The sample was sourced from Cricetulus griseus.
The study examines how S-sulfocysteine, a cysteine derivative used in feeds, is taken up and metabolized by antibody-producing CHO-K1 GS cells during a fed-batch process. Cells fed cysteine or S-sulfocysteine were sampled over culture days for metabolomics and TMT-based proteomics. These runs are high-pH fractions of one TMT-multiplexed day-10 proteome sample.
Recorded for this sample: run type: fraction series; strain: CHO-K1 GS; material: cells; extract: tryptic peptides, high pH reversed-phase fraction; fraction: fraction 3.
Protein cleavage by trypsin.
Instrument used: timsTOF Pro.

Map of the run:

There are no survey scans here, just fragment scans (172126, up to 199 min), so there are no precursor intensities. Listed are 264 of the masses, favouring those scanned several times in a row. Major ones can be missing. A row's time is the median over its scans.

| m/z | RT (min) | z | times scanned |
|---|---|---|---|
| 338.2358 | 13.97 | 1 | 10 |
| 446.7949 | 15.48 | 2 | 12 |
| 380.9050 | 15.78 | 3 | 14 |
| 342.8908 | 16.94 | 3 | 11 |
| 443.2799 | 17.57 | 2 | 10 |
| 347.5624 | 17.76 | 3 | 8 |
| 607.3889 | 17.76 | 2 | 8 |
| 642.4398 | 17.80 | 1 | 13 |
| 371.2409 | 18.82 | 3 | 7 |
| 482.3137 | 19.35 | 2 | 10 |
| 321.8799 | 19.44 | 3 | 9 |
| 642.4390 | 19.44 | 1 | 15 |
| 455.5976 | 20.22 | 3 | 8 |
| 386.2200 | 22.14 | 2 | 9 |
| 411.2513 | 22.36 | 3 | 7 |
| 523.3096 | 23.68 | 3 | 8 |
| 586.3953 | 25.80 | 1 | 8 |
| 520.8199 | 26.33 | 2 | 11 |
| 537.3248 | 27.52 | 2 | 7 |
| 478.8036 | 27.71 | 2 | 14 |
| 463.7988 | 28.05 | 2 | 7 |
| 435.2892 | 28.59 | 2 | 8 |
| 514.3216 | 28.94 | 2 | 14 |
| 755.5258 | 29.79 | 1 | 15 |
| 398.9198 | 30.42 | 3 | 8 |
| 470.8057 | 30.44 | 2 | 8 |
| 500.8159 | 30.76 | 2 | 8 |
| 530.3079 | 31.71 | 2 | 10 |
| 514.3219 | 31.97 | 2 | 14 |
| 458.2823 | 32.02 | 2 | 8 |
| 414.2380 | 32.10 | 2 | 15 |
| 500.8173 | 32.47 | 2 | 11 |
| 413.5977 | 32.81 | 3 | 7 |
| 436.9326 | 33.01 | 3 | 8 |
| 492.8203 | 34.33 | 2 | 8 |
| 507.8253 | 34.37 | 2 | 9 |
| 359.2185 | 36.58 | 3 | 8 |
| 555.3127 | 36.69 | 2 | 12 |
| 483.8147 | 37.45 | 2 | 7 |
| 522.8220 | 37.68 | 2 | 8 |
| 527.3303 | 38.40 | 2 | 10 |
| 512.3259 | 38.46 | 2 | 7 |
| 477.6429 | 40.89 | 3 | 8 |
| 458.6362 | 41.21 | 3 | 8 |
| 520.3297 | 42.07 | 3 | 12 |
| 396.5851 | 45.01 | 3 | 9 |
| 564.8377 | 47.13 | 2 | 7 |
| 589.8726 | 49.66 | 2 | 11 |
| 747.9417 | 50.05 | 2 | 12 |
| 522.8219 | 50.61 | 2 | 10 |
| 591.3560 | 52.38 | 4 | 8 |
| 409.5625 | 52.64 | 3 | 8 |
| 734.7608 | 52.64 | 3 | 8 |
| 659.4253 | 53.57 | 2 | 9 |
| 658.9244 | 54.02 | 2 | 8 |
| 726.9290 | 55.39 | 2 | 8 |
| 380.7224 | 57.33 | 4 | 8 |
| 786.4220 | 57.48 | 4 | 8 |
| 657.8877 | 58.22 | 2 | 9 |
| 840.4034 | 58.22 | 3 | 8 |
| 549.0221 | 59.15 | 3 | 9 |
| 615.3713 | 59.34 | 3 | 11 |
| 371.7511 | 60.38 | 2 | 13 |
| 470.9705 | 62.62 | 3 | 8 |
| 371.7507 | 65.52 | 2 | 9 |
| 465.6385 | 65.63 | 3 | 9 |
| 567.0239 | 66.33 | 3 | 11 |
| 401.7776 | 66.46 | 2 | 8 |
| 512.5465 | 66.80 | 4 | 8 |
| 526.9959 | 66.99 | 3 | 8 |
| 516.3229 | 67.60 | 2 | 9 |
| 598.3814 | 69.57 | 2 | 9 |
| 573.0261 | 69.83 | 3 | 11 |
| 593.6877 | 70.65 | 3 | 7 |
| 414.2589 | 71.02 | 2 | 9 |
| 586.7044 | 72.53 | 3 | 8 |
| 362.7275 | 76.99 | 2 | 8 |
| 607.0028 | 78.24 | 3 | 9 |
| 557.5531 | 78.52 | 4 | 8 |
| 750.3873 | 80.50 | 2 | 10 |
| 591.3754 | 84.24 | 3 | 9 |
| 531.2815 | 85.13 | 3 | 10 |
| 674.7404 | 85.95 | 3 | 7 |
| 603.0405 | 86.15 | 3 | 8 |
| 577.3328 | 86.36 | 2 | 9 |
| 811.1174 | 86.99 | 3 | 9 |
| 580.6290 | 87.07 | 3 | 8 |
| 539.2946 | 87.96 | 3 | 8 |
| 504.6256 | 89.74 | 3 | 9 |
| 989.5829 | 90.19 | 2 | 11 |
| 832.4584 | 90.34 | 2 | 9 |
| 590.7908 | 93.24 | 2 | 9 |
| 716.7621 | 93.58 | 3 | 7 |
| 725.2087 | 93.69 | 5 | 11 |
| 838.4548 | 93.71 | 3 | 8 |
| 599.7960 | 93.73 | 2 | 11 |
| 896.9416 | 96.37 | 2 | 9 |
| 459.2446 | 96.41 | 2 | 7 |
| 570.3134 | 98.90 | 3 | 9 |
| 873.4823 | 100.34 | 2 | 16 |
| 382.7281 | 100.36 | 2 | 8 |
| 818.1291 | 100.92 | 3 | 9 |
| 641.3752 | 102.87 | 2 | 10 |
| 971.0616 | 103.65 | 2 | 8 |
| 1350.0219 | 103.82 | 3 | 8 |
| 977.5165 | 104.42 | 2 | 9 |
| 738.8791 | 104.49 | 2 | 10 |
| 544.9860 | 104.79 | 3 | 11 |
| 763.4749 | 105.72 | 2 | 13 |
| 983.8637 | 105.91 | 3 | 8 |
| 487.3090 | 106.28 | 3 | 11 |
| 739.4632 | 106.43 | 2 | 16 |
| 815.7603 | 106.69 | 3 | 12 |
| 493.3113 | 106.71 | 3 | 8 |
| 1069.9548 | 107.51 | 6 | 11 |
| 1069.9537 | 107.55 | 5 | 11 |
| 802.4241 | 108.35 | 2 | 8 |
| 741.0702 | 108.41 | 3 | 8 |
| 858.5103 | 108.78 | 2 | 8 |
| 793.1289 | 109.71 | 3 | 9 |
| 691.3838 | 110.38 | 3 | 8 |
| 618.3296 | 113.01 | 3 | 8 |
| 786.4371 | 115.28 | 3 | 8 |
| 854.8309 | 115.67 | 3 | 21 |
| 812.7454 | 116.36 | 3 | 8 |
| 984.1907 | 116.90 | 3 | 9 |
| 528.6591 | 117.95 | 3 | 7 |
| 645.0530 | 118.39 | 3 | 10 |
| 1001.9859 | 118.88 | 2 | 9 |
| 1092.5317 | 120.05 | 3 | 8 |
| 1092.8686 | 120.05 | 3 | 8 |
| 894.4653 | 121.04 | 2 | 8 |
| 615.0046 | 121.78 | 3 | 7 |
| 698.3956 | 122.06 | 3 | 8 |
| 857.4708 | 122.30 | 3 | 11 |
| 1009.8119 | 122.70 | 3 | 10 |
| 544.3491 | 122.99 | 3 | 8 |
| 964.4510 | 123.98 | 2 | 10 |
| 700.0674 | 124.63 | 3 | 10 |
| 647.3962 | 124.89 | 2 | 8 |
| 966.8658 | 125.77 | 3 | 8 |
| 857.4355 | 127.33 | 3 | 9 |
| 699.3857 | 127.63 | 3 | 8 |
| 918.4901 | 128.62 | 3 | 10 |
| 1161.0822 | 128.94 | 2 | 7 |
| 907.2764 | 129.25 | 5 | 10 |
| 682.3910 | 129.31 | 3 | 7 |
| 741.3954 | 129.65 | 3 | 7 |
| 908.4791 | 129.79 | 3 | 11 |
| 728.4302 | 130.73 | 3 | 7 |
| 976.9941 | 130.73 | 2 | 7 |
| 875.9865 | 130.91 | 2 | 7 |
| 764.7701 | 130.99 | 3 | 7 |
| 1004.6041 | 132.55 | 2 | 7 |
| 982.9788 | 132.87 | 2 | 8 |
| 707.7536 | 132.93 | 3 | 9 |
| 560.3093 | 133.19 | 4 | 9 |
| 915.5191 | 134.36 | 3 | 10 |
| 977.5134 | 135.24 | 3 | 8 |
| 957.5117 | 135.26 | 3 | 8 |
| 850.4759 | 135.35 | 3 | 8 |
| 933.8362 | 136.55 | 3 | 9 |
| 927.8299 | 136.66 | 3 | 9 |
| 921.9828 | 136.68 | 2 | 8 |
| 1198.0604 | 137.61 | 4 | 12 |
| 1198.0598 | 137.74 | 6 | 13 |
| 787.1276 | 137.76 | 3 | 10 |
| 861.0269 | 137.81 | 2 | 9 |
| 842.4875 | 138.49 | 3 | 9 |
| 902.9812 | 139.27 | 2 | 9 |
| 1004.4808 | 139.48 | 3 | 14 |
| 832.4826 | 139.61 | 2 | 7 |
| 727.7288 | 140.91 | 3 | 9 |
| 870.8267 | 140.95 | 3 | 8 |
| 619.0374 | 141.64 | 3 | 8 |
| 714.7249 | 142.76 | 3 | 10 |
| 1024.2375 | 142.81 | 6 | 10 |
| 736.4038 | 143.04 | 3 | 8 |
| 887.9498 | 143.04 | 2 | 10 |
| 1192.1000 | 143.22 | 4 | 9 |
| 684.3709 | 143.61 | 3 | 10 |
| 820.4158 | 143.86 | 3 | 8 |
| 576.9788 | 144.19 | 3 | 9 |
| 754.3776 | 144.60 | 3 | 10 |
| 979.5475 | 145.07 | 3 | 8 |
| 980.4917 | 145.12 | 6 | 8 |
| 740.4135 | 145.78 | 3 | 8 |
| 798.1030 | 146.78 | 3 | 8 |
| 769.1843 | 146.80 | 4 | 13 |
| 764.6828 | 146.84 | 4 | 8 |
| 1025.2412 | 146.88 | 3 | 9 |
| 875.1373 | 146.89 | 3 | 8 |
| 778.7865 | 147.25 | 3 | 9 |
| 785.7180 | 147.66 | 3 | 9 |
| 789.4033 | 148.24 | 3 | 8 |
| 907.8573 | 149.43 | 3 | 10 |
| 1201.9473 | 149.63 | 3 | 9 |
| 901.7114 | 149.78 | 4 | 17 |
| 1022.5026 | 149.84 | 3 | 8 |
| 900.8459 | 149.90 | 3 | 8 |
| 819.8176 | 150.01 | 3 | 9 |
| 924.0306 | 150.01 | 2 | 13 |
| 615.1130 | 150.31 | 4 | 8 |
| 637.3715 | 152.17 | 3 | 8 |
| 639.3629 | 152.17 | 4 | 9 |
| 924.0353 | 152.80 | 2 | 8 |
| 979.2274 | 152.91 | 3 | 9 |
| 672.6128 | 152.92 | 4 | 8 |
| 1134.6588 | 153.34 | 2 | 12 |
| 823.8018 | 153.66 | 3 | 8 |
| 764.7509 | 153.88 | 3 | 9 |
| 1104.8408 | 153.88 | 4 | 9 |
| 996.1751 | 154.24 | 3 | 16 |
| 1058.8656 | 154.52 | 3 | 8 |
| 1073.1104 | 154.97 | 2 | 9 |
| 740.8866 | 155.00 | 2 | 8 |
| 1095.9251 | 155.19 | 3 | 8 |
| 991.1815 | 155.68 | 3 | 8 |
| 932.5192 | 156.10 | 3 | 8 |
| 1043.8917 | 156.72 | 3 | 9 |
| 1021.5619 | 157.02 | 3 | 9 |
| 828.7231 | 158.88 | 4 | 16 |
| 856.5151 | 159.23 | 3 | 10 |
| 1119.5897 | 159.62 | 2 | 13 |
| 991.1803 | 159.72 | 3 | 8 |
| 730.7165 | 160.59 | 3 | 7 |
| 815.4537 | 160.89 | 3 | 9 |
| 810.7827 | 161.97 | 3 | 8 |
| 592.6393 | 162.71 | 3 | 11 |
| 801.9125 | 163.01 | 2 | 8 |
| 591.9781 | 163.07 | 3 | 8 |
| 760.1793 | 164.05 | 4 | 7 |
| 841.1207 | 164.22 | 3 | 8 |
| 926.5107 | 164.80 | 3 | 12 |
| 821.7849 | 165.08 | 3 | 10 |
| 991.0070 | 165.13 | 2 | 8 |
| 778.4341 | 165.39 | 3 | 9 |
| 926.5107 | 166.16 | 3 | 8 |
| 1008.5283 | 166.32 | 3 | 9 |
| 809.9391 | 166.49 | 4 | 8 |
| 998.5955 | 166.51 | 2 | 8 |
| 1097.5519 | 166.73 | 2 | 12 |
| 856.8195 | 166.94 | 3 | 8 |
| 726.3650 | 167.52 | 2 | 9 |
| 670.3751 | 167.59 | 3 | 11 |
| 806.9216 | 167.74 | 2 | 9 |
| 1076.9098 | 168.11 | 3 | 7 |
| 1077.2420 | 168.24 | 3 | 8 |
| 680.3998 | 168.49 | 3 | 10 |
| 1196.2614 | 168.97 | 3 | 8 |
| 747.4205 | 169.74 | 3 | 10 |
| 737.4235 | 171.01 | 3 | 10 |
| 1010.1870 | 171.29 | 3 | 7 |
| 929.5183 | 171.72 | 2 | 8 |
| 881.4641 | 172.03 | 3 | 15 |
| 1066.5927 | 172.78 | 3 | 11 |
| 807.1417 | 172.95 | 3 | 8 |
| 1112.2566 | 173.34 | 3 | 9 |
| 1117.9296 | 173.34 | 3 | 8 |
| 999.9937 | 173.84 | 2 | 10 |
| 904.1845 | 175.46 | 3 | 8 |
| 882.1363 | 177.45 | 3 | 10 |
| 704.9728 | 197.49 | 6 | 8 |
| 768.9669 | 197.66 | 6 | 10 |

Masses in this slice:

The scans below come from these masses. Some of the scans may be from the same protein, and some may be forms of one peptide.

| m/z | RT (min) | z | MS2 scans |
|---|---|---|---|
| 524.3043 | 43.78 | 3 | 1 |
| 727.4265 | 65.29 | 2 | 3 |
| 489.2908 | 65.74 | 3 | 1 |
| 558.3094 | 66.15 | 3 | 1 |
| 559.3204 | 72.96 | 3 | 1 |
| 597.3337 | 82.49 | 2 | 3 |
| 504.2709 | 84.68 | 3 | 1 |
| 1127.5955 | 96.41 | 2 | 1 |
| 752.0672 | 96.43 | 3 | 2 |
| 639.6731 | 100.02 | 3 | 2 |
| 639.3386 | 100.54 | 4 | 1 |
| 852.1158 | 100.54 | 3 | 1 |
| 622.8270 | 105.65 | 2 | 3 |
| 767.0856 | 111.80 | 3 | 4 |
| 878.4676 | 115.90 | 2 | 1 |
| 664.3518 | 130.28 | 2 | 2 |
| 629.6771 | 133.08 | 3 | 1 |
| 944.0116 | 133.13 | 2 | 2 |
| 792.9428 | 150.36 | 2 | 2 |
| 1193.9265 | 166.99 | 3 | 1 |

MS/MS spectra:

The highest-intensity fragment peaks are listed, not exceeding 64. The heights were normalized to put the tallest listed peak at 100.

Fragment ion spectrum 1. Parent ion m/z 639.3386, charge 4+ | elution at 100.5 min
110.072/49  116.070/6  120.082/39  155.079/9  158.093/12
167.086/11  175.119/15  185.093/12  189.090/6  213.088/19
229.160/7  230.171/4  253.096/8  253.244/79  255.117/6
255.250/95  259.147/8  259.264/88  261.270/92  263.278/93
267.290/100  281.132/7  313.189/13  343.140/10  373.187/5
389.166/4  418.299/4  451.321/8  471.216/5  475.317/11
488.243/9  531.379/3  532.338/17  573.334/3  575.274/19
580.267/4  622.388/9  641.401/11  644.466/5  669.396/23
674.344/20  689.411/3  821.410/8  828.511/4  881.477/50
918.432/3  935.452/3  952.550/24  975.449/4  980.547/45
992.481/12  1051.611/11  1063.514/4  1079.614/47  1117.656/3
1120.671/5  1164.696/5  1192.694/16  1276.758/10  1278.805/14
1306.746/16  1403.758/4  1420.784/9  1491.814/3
Peak labels: 110.072 = immonium H, 120.082 = immonium F, 158.093 = y1-NH3, 175.119 = y1, 471.216 = y4-NH3, 475.317 = b2, 488.243 = y4, 532.338 = b3, 575.274 = y5, 641.401 = a4, 669.396 = b4, 674.344 = y6, 821.410 = y7, 881.477 = b6, 918.432 = y8-NH3, 935.452 = y8, 952.550 = a7, 975.449 = y9-NH3, 980.547 = b7, 992.481 = y9, 1051.611 = a8, 1063.514 = y10, 1079.614 = b8, 1164.696 = a9, 1192.694 = b9, 1306.746 = b10, 1403.758 = b11-NH3, 1420.784 = b11, 1491.814 = b12
Possible identities:
  [TMTpro]-VAGHPDVVINNAAGNFVSPSER [99%]
From: 2,4-dienoyl-CoA reductase [(3E)-enoyl-CoA-producing], mitochondrial (Decr1, A0A8C2MHH5)

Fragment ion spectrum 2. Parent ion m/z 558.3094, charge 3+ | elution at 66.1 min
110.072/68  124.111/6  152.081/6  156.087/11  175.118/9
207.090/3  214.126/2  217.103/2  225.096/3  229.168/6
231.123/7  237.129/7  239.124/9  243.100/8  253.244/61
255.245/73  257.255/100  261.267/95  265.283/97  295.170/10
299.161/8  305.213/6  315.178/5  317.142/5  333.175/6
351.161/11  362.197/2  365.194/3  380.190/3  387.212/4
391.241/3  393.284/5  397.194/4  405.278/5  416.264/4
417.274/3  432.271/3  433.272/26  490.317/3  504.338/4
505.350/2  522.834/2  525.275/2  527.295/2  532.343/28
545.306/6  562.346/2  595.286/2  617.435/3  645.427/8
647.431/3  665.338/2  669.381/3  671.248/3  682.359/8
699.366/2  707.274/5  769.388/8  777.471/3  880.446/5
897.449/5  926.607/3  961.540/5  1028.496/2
Peak labels: 110.072 = immonium H, 175.118 = y1, 305.213 = whole tag, 333.175 = y5-NH3^2, 380.190 = int(HEL), 405.278 = a1, 416.264 = y3, 433.272 = b1, 504.338 = a2, 527.295 = y4-H2O, 532.343 = b2, 545.306 = y4, 617.435 = a3, 645.427 = b3, 665.338 = y5-NH3, 682.359 = y5, 769.388 = y6, 897.449 = y7, 1028.496 = y8
Possible identities:
  [TMTpro]-QVLMQSHELQR [99%]
From: Angiopoietin-4 (Angpt4, A0A8C2MHW0)

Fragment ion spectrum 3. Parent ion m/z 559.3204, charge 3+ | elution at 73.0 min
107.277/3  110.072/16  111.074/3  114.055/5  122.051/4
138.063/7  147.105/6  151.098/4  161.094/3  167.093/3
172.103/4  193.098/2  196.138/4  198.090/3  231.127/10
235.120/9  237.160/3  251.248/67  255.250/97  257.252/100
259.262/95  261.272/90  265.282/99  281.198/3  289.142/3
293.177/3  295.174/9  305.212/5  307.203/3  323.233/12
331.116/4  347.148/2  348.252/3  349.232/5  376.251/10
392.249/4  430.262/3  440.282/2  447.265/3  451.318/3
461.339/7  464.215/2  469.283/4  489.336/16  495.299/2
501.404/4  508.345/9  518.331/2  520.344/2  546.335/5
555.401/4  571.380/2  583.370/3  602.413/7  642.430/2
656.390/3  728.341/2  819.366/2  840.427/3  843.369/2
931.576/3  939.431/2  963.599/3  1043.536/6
Peak labels: 110.072 = immonium H, 111.074 = immonium H+i, 305.212 = whole tag, 348.252 = a1, 376.251 = b1, 451.318 = y1, 461.339 = a2, 489.336 = b2, 508.345 = y2, 602.413 = b3, 840.427 = y5
Possible identities:
  [TMTpro]-ALIPHC[Carbamidomethyl]GDGK[TMTpro] [50%]
  another sequence or form [50%]
From: Endonuclease domain containing 1 (Endod1, A0A061I7Y2), if the peptide is right

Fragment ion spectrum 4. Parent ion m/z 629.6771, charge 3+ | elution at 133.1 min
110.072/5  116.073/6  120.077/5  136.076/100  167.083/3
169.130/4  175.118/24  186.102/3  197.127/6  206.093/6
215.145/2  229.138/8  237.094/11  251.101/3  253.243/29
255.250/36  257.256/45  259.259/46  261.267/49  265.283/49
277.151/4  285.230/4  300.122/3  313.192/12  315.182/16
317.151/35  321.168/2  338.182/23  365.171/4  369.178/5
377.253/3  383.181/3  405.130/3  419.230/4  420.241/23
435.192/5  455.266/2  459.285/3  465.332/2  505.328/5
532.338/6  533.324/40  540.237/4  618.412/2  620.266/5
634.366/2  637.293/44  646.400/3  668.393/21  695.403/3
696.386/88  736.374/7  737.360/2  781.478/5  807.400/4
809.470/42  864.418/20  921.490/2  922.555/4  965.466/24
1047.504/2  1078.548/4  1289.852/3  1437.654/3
Peak labels: 136.076 = immonium Y, 175.118 = y1, 197.127 = int(VP), 338.182 = y2, 420.241 = b1, 505.328 = a2, 533.324 = b2, 540.237 = y4, 620.266 = y5-NH3, 637.293 = y5, 668.393 = a3, 696.386 = b3, 781.478 = a4, 807.400 = y7, 809.470 = b4, 864.418 = y8, 922.555 = b5, 965.466 = y9, 1078.548 = y10
Possible identities:
  [TMTpro]-DLYIITGAVPSDYR [99%]
From: Endonuclease domain containing 1 (Endod1, A0A061I7Y2)

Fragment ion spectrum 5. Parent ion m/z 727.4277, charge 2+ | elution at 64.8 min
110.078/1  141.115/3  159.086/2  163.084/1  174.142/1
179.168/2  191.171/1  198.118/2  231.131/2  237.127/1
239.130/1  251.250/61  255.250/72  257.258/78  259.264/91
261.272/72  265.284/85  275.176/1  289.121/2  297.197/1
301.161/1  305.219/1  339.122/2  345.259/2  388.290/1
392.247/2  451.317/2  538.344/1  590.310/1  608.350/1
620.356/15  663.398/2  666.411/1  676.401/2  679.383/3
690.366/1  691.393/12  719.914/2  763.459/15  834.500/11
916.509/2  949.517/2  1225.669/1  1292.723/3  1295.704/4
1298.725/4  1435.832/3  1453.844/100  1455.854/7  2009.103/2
Peak labels: 392.247 = b1, 451.317 = y1, 538.344 = y2, 620.356 = b3, 663.398 = a4, 666.411 = y3, 691.393 = b4, 763.459 = y4, 834.500 = y5, 916.509 = b6, 949.517 = y6, 1453.844 = precursor
Possible identities:
  [TMTpro]-SIDAPQSK[TMTpro] [90%]
From: 2,4-dienoyl-CoA reductase [(3E)-enoyl-CoA-producing], mitochondrial (Decr1, A0A8C2MHH5)

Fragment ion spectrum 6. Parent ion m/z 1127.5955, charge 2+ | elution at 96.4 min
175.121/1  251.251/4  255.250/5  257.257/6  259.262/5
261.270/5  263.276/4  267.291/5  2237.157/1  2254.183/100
Peak labels: 175.121 = y1, 2254.183 = precursor
Possible identities:
  [TMTpro]-SLLSQESTSPLTSTQSQR [60%]
  another sequence or form [40%]
From: Endonuclease domain containing 1 (Endod1, A0A061I7Y2), if the peptide is right

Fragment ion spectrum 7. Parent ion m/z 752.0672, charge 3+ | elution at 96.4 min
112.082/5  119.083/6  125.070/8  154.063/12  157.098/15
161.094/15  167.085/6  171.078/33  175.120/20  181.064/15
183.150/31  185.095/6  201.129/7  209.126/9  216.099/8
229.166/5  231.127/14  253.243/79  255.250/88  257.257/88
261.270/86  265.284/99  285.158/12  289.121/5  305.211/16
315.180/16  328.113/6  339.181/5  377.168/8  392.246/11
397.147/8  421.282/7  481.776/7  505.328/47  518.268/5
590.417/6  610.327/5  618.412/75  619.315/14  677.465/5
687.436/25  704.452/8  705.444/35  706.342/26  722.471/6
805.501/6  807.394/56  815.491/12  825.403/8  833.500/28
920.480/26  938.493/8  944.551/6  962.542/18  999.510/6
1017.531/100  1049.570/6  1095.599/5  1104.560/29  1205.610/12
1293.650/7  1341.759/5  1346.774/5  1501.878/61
Peak labels: 175.120 = y1, 305.211 = whole tag, 392.246 = b1, 505.328 = b2, 518.268 = y4, 590.417 = a3, 618.412 = b3, 619.315 = y5, 687.436 = b4-H2O, 705.444 = b4, 706.342 = y6, 807.394 = y7, 815.491 = b5-H2O, 833.500 = b5, 920.480 = y8, 962.542 = b6, 999.510 = y9-H2O, 1017.531 = y9, 1049.570 = b7, 1104.560 = y10, 1205.610 = y11
Possible identities:
  [TMTpro]-SLLSQESTSPLTSTQSQR [99%]
From: Endonuclease domain containing 1 (Endod1, A0A061I7Y2)

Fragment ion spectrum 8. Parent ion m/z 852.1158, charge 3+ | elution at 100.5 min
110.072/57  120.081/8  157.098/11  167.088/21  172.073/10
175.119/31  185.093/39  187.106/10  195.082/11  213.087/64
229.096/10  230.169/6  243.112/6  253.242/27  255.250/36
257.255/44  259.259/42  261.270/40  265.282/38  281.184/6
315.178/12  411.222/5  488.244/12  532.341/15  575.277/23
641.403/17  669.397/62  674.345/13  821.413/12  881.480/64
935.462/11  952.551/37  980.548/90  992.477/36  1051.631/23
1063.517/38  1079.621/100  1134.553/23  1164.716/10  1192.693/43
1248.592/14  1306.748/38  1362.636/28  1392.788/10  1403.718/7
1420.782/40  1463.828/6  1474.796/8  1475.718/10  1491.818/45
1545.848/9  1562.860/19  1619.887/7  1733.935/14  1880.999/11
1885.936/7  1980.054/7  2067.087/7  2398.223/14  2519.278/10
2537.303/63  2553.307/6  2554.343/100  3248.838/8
The same neutral mass as scan 1, at another charge and at about the same time. The peaks in common include scan 1's y1, y4, y5, y6, y7, y8, y9 and y10.
Peak labels: 110.072 = immonium H, 120.081 = immonium F, 157.098 = int(SP-CO), 172.073 = int(GN), 175.119 = y1, 185.093 = int(SP), 187.106 = int(VS), 213.087 = int(PD), 411.222 = int(PDVV), 488.244 = y4, 532.341 = b3, 575.277 = y5, 641.403 = a4, 669.397 = b4, 674.345 = y6, 821.413 = y7, 881.480 = b6, 935.462 = y8, 952.551 = a7, 980.548 = b7, 992.477 = y9, 1063.517 = y10, 1079.621 = b8, 1134.553 = y11, 1192.693 = b9, 1248.592 = y12, 1306.748 = b10, 1362.636 = y13, 1392.788 = a11, 1420.782 = b11, 1463.828 = a12, 1474.796 = b12-NH3, 1475.718 = y14, 1491.818 = b12, 1545.848 = b13-NH3, 1562.860 = b13, 1619.887 = b14, 1733.935 = b15, 1880.999 = b16, 1885.936 = y18, 1980.054 = b17, 2067.087 = b18, 2554.343 = precursor
Possible identities:
  [TMTpro]-VAGHPDVVINNAAGNFVSPSER [99%]
From: 2,4-dienoyl-CoA reductase [(3E)-enoyl-CoA-producing], mitochondrial (Decr1, A0A8C2MHH5)

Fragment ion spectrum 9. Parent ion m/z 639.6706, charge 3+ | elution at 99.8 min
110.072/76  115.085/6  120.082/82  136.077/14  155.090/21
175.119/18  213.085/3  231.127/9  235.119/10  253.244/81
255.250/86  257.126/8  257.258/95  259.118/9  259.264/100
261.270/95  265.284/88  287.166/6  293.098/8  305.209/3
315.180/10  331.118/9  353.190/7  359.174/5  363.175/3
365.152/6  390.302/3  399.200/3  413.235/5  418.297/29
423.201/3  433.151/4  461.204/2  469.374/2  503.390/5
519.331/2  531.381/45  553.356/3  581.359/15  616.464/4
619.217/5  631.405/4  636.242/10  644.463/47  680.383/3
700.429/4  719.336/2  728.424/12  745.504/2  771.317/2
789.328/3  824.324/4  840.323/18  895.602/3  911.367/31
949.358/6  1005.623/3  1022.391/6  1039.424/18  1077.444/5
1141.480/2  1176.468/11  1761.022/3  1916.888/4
Peak labels: 110.072 = immonium H, 120.082 = immonium F, 175.119 = y1, 257.126 = int(QAG), 363.175 = int(PHQ), 390.302 = a1, 418.297 = b1, 433.151 = y3-NH3, 503.390 = a2, 531.381 = b2, 616.464 = a3, 619.217 = y5-NH3, 636.242 = y5, 644.463 = b3, 840.323 = y7, 911.367 = y8, 1022.391 = y9-NH3, 1039.424 = y9, 1176.468 = y10
Possible identities:
  [TMTpro]-LLLPHQAGFGEC[Carbamidomethyl]DR [99%]
From: Endonuclease domain containing 1 (Endod1, A0A061I7Y2)

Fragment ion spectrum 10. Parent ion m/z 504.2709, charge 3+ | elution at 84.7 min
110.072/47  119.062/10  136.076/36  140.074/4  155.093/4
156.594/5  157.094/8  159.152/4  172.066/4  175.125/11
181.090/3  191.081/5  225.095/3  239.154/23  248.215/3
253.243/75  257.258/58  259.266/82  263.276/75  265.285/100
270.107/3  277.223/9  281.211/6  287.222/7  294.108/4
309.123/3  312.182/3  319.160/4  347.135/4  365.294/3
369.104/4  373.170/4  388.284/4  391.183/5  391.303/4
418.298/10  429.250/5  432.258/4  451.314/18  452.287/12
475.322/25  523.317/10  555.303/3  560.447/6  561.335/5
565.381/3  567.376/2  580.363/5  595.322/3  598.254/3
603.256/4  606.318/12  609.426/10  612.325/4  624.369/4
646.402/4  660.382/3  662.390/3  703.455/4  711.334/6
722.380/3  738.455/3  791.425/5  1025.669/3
Peak labels: 110.072 = immonium H, 136.076 = immonium Y, 156.594 = y2^2, 312.182 = y2, 452.287 = b1, 523.317 = b2, 624.369 = b3
Possible identities:
  [TMTpro]-FATLYSPDHR [75%]
  another sequence or form [25%]
From: Endonuclease domain containing 1 (Endod1, A0A061I7Y2), if the peptide is right

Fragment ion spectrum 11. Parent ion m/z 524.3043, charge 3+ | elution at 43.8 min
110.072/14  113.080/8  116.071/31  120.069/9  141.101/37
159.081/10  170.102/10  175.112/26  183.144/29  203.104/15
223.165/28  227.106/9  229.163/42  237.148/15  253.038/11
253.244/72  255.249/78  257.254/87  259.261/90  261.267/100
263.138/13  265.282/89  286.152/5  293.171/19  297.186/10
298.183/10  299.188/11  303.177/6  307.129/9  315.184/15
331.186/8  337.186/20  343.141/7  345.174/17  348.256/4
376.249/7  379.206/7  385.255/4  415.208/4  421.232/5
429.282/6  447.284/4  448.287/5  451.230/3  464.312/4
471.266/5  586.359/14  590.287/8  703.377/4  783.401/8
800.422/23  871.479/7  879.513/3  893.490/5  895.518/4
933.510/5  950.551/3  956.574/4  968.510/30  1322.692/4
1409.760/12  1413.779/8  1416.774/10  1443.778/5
Peak labels: 286.152 = y2-NH3, 303.177 = y2, 348.256 = a1, 376.249 = b1, 429.282 = b2-H2O, 447.284 = b2, 586.359 = b3-NH3, 590.287 = y5, 703.377 = y6, 783.401 = y7-NH3, 800.422 = y7, 968.510 = y9
Possible identities:
  [TMTpro]-AARPAPLSAEQR [90%]
From: Endonuclease domain containing 1 (Endod1, A0A061I7Y2)

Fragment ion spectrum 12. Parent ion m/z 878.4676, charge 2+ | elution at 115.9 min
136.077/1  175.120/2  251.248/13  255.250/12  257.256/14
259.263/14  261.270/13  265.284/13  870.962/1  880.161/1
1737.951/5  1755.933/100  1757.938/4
Peak labels: 136.077 = immonium Y, 175.120 = y1, 1755.933 = precursor
Possible identities:
  [TMTpro]-QVINGIESC[Carbamidomethyl]LYR [60%]
  another sequence or form [40%]
From: Endonuclease domain containing 1 (Endod1, A0A061I7Y2), if the peptide is right

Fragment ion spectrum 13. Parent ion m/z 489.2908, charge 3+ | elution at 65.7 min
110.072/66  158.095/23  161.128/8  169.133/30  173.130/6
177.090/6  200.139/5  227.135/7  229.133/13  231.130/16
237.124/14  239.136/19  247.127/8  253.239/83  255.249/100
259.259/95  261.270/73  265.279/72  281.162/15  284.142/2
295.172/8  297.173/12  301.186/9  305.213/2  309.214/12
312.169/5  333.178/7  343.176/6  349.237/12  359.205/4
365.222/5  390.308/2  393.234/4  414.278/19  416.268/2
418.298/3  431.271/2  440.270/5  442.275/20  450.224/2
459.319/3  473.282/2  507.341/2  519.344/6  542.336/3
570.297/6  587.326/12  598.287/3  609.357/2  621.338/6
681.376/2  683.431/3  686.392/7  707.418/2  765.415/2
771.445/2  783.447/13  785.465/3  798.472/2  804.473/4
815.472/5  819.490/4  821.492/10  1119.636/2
Peak labels: 110.072 = immonium H, 158.095 = y1-NH3, 229.133 = y2-NH3, 305.213 = whole tag, 343.176 = y3-NH3, 414.278 = a1, 431.271 = b5-H2O^2, 440.270 = b5^2, 442.275 = b1, 473.282 = y4, 542.336 = a2, 570.297 = y5-NH3, 587.326 = y5, 686.392 = y6, 783.447 = y7
Possible identities:
  [TMTpro]-HQLPVNINAR [99%]
From: Ankyrin repeat domain-containing protein SOWAHC isoform X2 (Sowahc, A0A9J7J4N1)

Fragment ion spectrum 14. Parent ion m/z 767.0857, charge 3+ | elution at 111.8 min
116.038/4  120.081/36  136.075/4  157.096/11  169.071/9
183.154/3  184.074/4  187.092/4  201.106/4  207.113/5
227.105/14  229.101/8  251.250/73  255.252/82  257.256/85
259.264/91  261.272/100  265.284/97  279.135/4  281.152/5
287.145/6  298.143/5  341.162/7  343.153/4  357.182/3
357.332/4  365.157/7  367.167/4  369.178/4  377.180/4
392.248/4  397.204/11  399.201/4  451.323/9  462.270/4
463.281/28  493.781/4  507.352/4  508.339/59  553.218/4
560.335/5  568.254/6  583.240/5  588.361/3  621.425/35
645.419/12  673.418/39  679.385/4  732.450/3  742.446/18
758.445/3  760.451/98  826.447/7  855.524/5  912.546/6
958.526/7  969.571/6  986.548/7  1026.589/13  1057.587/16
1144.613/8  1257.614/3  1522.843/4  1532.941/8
Peak labels: 120.081 = immonium F, 392.248 = b1, 451.323 = y1, 463.281 = b2, 508.339 = y2, 560.335 = b3, 621.425 = y3, 673.418 = b4, 742.446 = b5-H2O, 760.451 = b5, 855.524 = y5, 912.546 = y6, 969.571 = y7, 986.548 = b7, 1026.589 = y8, 1057.587 = b8, 1144.613 = b9
Possible identities:
  [TMTpro]-SAPLSPEASEGGGSFLGK[TMTpro] [99%]
From: Endonuclease domain containing 1 (Endod1, A0A061I7Y2)

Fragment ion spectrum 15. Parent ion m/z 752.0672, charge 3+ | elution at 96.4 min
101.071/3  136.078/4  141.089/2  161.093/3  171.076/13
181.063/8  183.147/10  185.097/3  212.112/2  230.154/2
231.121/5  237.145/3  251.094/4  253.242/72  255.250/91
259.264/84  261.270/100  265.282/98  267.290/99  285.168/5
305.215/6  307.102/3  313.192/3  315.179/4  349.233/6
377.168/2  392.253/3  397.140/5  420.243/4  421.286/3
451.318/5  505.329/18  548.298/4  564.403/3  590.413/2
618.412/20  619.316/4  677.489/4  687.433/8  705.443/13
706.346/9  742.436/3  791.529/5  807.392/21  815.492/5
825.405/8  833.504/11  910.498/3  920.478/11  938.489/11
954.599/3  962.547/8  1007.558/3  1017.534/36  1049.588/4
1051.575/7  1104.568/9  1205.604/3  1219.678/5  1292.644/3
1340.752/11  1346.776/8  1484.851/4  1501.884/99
Same precursor as scan 7 and at about the same time. The peaks in common include that scan's b7, y5, y6, y7, y8, y9, y10 and y11.
Peak labels: 101.071 = immonium Q, 285.168 = y2-H2O, 305.215 = whole tag, 392.253 = b1, 505.329 = b2, 590.413 = a3, 618.412 = b3, 619.316 = y5, 687.433 = b4-H2O, 705.443 = b4, 706.346 = y6, 807.392 = y7, 815.492 = b5-H2O, 833.504 = b5, 920.478 = y8, 962.547 = b6, 1017.534 = y9, 1049.588 = b7, 1104.568 = y10, 1205.604 = y11, 1292.644 = y12
Possible identities:
  [TMTpro]-SLLSQESTSPLTSTQSQR [99%]
From: Endonuclease domain containing 1 (Endod1, A0A061I7Y2)
Apparently also in the isolation window: [TMTpro]-DQYNLLK[TMTpro]/2 at m/z 751.45, with 451.318 = y1, 548.298 = b2, 564.403 = y2, 677.489 = y3, 791.529 = y4, 825.405 = b4, 938.489 = b5, 954.599 = y5, 1051.575 = b6

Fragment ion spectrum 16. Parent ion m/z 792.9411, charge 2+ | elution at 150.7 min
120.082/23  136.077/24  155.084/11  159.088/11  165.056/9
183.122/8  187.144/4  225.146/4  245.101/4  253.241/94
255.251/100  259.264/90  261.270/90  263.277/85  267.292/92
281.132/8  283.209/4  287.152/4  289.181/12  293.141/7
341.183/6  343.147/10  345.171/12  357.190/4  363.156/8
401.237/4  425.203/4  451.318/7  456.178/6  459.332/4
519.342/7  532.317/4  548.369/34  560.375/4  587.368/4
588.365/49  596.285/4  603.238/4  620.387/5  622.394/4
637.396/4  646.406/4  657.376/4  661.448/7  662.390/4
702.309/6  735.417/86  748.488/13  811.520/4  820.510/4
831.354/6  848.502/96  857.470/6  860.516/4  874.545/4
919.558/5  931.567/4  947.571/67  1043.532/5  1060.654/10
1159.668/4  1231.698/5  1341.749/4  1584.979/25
Peak labels: 136.077 = immonium Y, 519.342 = b2, 620.387 = b3, 735.417 = b4, 820.510 = a5, 848.502 = b5, 947.571 = b6, 1060.654 = b7, 1231.698 = b9
Possible identities:
  [TMTpro]-TITDIVLNGTAY [98%]
From: 2,4-dienoyl-CoA reductase [(3E)-enoyl-CoA-producing], mitochondrial (Decr1, A0A8C2MHH5)

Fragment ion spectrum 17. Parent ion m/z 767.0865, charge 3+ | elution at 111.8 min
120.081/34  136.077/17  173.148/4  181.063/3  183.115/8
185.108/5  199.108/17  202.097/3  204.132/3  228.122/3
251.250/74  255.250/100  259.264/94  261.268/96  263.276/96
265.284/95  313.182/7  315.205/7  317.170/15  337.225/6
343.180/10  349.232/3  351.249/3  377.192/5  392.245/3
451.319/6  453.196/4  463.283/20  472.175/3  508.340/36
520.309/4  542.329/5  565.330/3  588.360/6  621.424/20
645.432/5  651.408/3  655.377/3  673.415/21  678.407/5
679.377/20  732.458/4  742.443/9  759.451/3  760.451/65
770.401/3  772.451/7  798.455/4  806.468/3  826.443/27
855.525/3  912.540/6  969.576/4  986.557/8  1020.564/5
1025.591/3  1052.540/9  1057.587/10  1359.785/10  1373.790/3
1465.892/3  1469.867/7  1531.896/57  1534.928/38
The same precursor as scan 14 and at about the same time. The peaks in common include that scan's b5, b8, y1, y2, y3, y5, y6 and y7.
Peak labels: 120.081 = immonium F, 392.245 = b1, 451.319 = y1, 463.283 = b2, 508.340 = y2, 542.329 = b3-H2O, 621.424 = y3, 673.415 = b4, 732.458 = a5, 742.443 = b5-H2O, 760.451 = b5, 770.401 = y13^2, 855.525 = y5, 912.540 = y6, 969.576 = y7, 1057.587 = b8
Possible identities:
  [TMTpro]-SAPLSPEASEGGGSFLGK[TMTpro] [99%]
From: Endonuclease domain containing 1 (Endod1, A0A061I7Y2)

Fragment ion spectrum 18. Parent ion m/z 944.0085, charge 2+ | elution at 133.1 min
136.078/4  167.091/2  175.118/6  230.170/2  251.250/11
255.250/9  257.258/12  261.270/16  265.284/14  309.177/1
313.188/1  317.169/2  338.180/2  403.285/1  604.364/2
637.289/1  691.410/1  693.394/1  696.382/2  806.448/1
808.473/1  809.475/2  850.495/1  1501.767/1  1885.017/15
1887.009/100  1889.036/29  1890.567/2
The same neutral mass as scan 4, in a different charge state and at about the same time. Shared peaks include scan 4's b3, b4, y1, y2 and y5.
Peak labels: 175.118 = y1, 338.180 = y2, 637.289 = y5, 696.382 = b3, 809.475 = b4, 1887.009 = precursor
Possible identities:
  [TMTpro]-DLYIITGAVPSDYR [90%]
From: Endonuclease domain containing 1 (Endod1, A0A061I7Y2)

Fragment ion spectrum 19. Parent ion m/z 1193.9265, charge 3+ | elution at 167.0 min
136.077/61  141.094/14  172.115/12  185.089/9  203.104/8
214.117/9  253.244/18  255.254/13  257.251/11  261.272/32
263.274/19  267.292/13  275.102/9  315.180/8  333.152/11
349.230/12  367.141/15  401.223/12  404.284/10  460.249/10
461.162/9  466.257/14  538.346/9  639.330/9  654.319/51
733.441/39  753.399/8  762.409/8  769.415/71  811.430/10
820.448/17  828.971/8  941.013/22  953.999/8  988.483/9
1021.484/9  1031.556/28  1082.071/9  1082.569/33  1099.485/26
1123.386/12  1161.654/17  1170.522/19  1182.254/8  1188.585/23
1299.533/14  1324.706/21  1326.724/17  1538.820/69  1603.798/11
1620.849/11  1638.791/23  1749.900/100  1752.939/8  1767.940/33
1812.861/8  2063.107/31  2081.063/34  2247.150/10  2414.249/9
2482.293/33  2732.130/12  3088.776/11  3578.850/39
Peak labels: 136.077 = immonium Y, 404.284 = b1, 654.319 = y6, 733.441 = b4, 753.399 = y7, 1099.485 = y10, 1161.654 = b8, 1170.522 = y11, 1324.706 = b9, 1620.849 = b12-H2O, 1749.900 = b13-H2O, 1767.940 = b13, 1812.861 = y17
Possible identities:
  [TMTpro]-VSLEPSIMYNVTELNSVTQAGEC[Carbamidomethyl]VSTFGSR [90%]
From: Trafficking protein particle complex subunit 13 (H671_2g5685, A0A061ILR2)

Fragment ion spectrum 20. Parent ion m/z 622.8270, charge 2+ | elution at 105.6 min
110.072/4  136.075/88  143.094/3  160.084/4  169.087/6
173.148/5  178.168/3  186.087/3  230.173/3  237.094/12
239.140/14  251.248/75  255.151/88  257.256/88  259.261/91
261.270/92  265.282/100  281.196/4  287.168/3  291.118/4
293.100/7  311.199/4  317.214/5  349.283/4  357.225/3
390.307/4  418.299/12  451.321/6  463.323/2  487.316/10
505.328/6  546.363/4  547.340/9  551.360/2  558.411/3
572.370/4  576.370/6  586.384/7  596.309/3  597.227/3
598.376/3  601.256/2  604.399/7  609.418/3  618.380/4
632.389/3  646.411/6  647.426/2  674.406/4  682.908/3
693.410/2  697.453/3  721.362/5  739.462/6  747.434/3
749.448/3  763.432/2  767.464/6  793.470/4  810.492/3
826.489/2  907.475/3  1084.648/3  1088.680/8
Peak labels: none made
Possible identities: unidentified

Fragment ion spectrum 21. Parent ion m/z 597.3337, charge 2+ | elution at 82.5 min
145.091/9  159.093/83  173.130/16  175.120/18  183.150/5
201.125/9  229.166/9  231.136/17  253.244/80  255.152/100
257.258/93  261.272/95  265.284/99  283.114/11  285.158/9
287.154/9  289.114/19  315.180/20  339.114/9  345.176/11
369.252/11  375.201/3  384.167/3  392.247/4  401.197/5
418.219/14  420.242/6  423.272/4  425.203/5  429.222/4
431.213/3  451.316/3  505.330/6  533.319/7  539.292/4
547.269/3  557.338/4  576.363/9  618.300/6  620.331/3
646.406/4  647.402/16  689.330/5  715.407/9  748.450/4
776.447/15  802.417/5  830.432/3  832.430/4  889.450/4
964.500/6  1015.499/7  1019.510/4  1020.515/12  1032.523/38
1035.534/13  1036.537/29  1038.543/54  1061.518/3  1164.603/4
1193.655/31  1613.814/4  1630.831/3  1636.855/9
Peak labels: 159.093 = immonium W, 175.120 = y1, 345.176 = y6^2, 392.247 = b1, 401.197 = y3-NH3, 418.219 = y3, 505.330 = b2, 547.269 = y4, 576.363 = b3, 618.300 = y5, 647.402 = b4, 689.330 = y6, 748.450 = a5, 776.447 = b5, 802.417 = y7, 1193.655 = precursor
Possible identities:
  [TMTpro]-SLAAEWGR [99%]
From: 2,4-dienoyl-CoA reductase [(3E)-enoyl-CoA-producing], mitochondrial (Decr1, A0A8C2MHH5)

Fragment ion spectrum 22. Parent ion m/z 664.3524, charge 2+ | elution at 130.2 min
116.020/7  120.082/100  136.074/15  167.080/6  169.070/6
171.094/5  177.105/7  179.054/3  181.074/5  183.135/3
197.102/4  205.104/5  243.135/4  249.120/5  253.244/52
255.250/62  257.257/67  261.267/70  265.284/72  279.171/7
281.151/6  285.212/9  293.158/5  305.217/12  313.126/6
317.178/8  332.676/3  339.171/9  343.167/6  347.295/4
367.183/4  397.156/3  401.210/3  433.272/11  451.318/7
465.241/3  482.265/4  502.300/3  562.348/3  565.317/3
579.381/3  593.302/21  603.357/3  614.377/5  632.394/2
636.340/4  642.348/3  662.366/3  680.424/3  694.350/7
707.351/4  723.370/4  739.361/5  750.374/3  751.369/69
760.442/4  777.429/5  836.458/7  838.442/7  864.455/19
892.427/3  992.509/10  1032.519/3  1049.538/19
Peak labels: none made
Possible identities: none found

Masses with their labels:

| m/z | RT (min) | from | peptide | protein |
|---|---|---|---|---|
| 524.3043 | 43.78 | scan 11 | [TMTpro]-AARPAPLSAEQR | Endod1 |
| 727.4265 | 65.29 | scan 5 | [TMTpro]-SIDAPQSK[TMTpro] | Decr1 |
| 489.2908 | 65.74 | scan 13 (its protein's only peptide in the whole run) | [TMTpro]-HQLPVNINAR | Sowahc (rests on one peptide) |
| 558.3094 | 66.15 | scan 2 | [TMTpro]-QVLMQSHELQR | Angpt4 |
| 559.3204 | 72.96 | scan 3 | [TMTpro]-ALIPHC[Carbamidomethyl]GDGK[TMTpro] (only a guess) | Endod1, if the peptide is right |
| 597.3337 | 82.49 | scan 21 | [TMTpro]-SLAAEWGR | Decr1 |
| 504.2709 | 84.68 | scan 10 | [TMTpro]-FATLYSPDHR (uncertain) | Endod1, if the peptide is right |
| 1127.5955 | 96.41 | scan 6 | [TMTpro]-SLLSQESTSPLTSTQSQR (uncertain) | Endod1, if the peptide is right |
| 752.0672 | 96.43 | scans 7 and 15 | [TMTpro]-SLLSQESTSPLTSTQSQR | Endod1 |
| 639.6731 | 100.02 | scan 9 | [TMTpro]-LLLPHQAGFGEC[Carbamidomethyl]DR | Endod1 |
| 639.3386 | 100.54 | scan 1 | [TMTpro]-VAGHPDVVINNAAGNFVSPSER | Decr1 |
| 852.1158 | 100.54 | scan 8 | [TMTpro]-VAGHPDVVINNAAGNFVSPSER | Decr1 |
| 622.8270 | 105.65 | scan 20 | not assigned | - |
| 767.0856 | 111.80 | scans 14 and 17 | [TMTpro]-SAPLSPEASEGGGSFLGK[TMTpro] | Endod1 |
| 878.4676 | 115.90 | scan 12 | [TMTpro]-QVINGIESC[Carbamidomethyl]LYR (uncertain) | Endod1, if the peptide is right |
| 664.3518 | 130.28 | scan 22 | not assigned | - |
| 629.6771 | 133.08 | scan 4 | [TMTpro]-DLYIITGAVPSDYR | Endod1 |
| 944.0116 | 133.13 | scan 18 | [TMTpro]-DLYIITGAVPSDYR | Endod1 |
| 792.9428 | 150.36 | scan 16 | [TMTpro]-TITDIVLNGTAY | Decr1 |
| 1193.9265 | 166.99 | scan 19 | [TMTpro]-VSLEPSIMYNVTELNSVTQAGEC[Carbamidomethyl]VSTFGSR | Trafficking protein particle complex subunit 13 (A0A061ILR2) |

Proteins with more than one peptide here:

- Scans 1, 5, 8, 16 and 21: 4 peptides of 2,4-dienoyl-CoA reductase [(3E)-enoyl-CoA-producing], mitochondrial (Decr1, A0A8C2MHH5). These scans cover residues 35-42, 134-155, 163-174 and 223-230 of its 335 residues.
- Scans 4, 7, 9, 11, 14, 15, 17 and 18: 5 peptides of Endonuclease domain containing 1 (Endod1, A0A061I7Y2). These scans cover residues 23-36, 83-94, 195-208 and 295-330 of its 500 residues. Scans 3, 6, 10 and 12 may belong here too.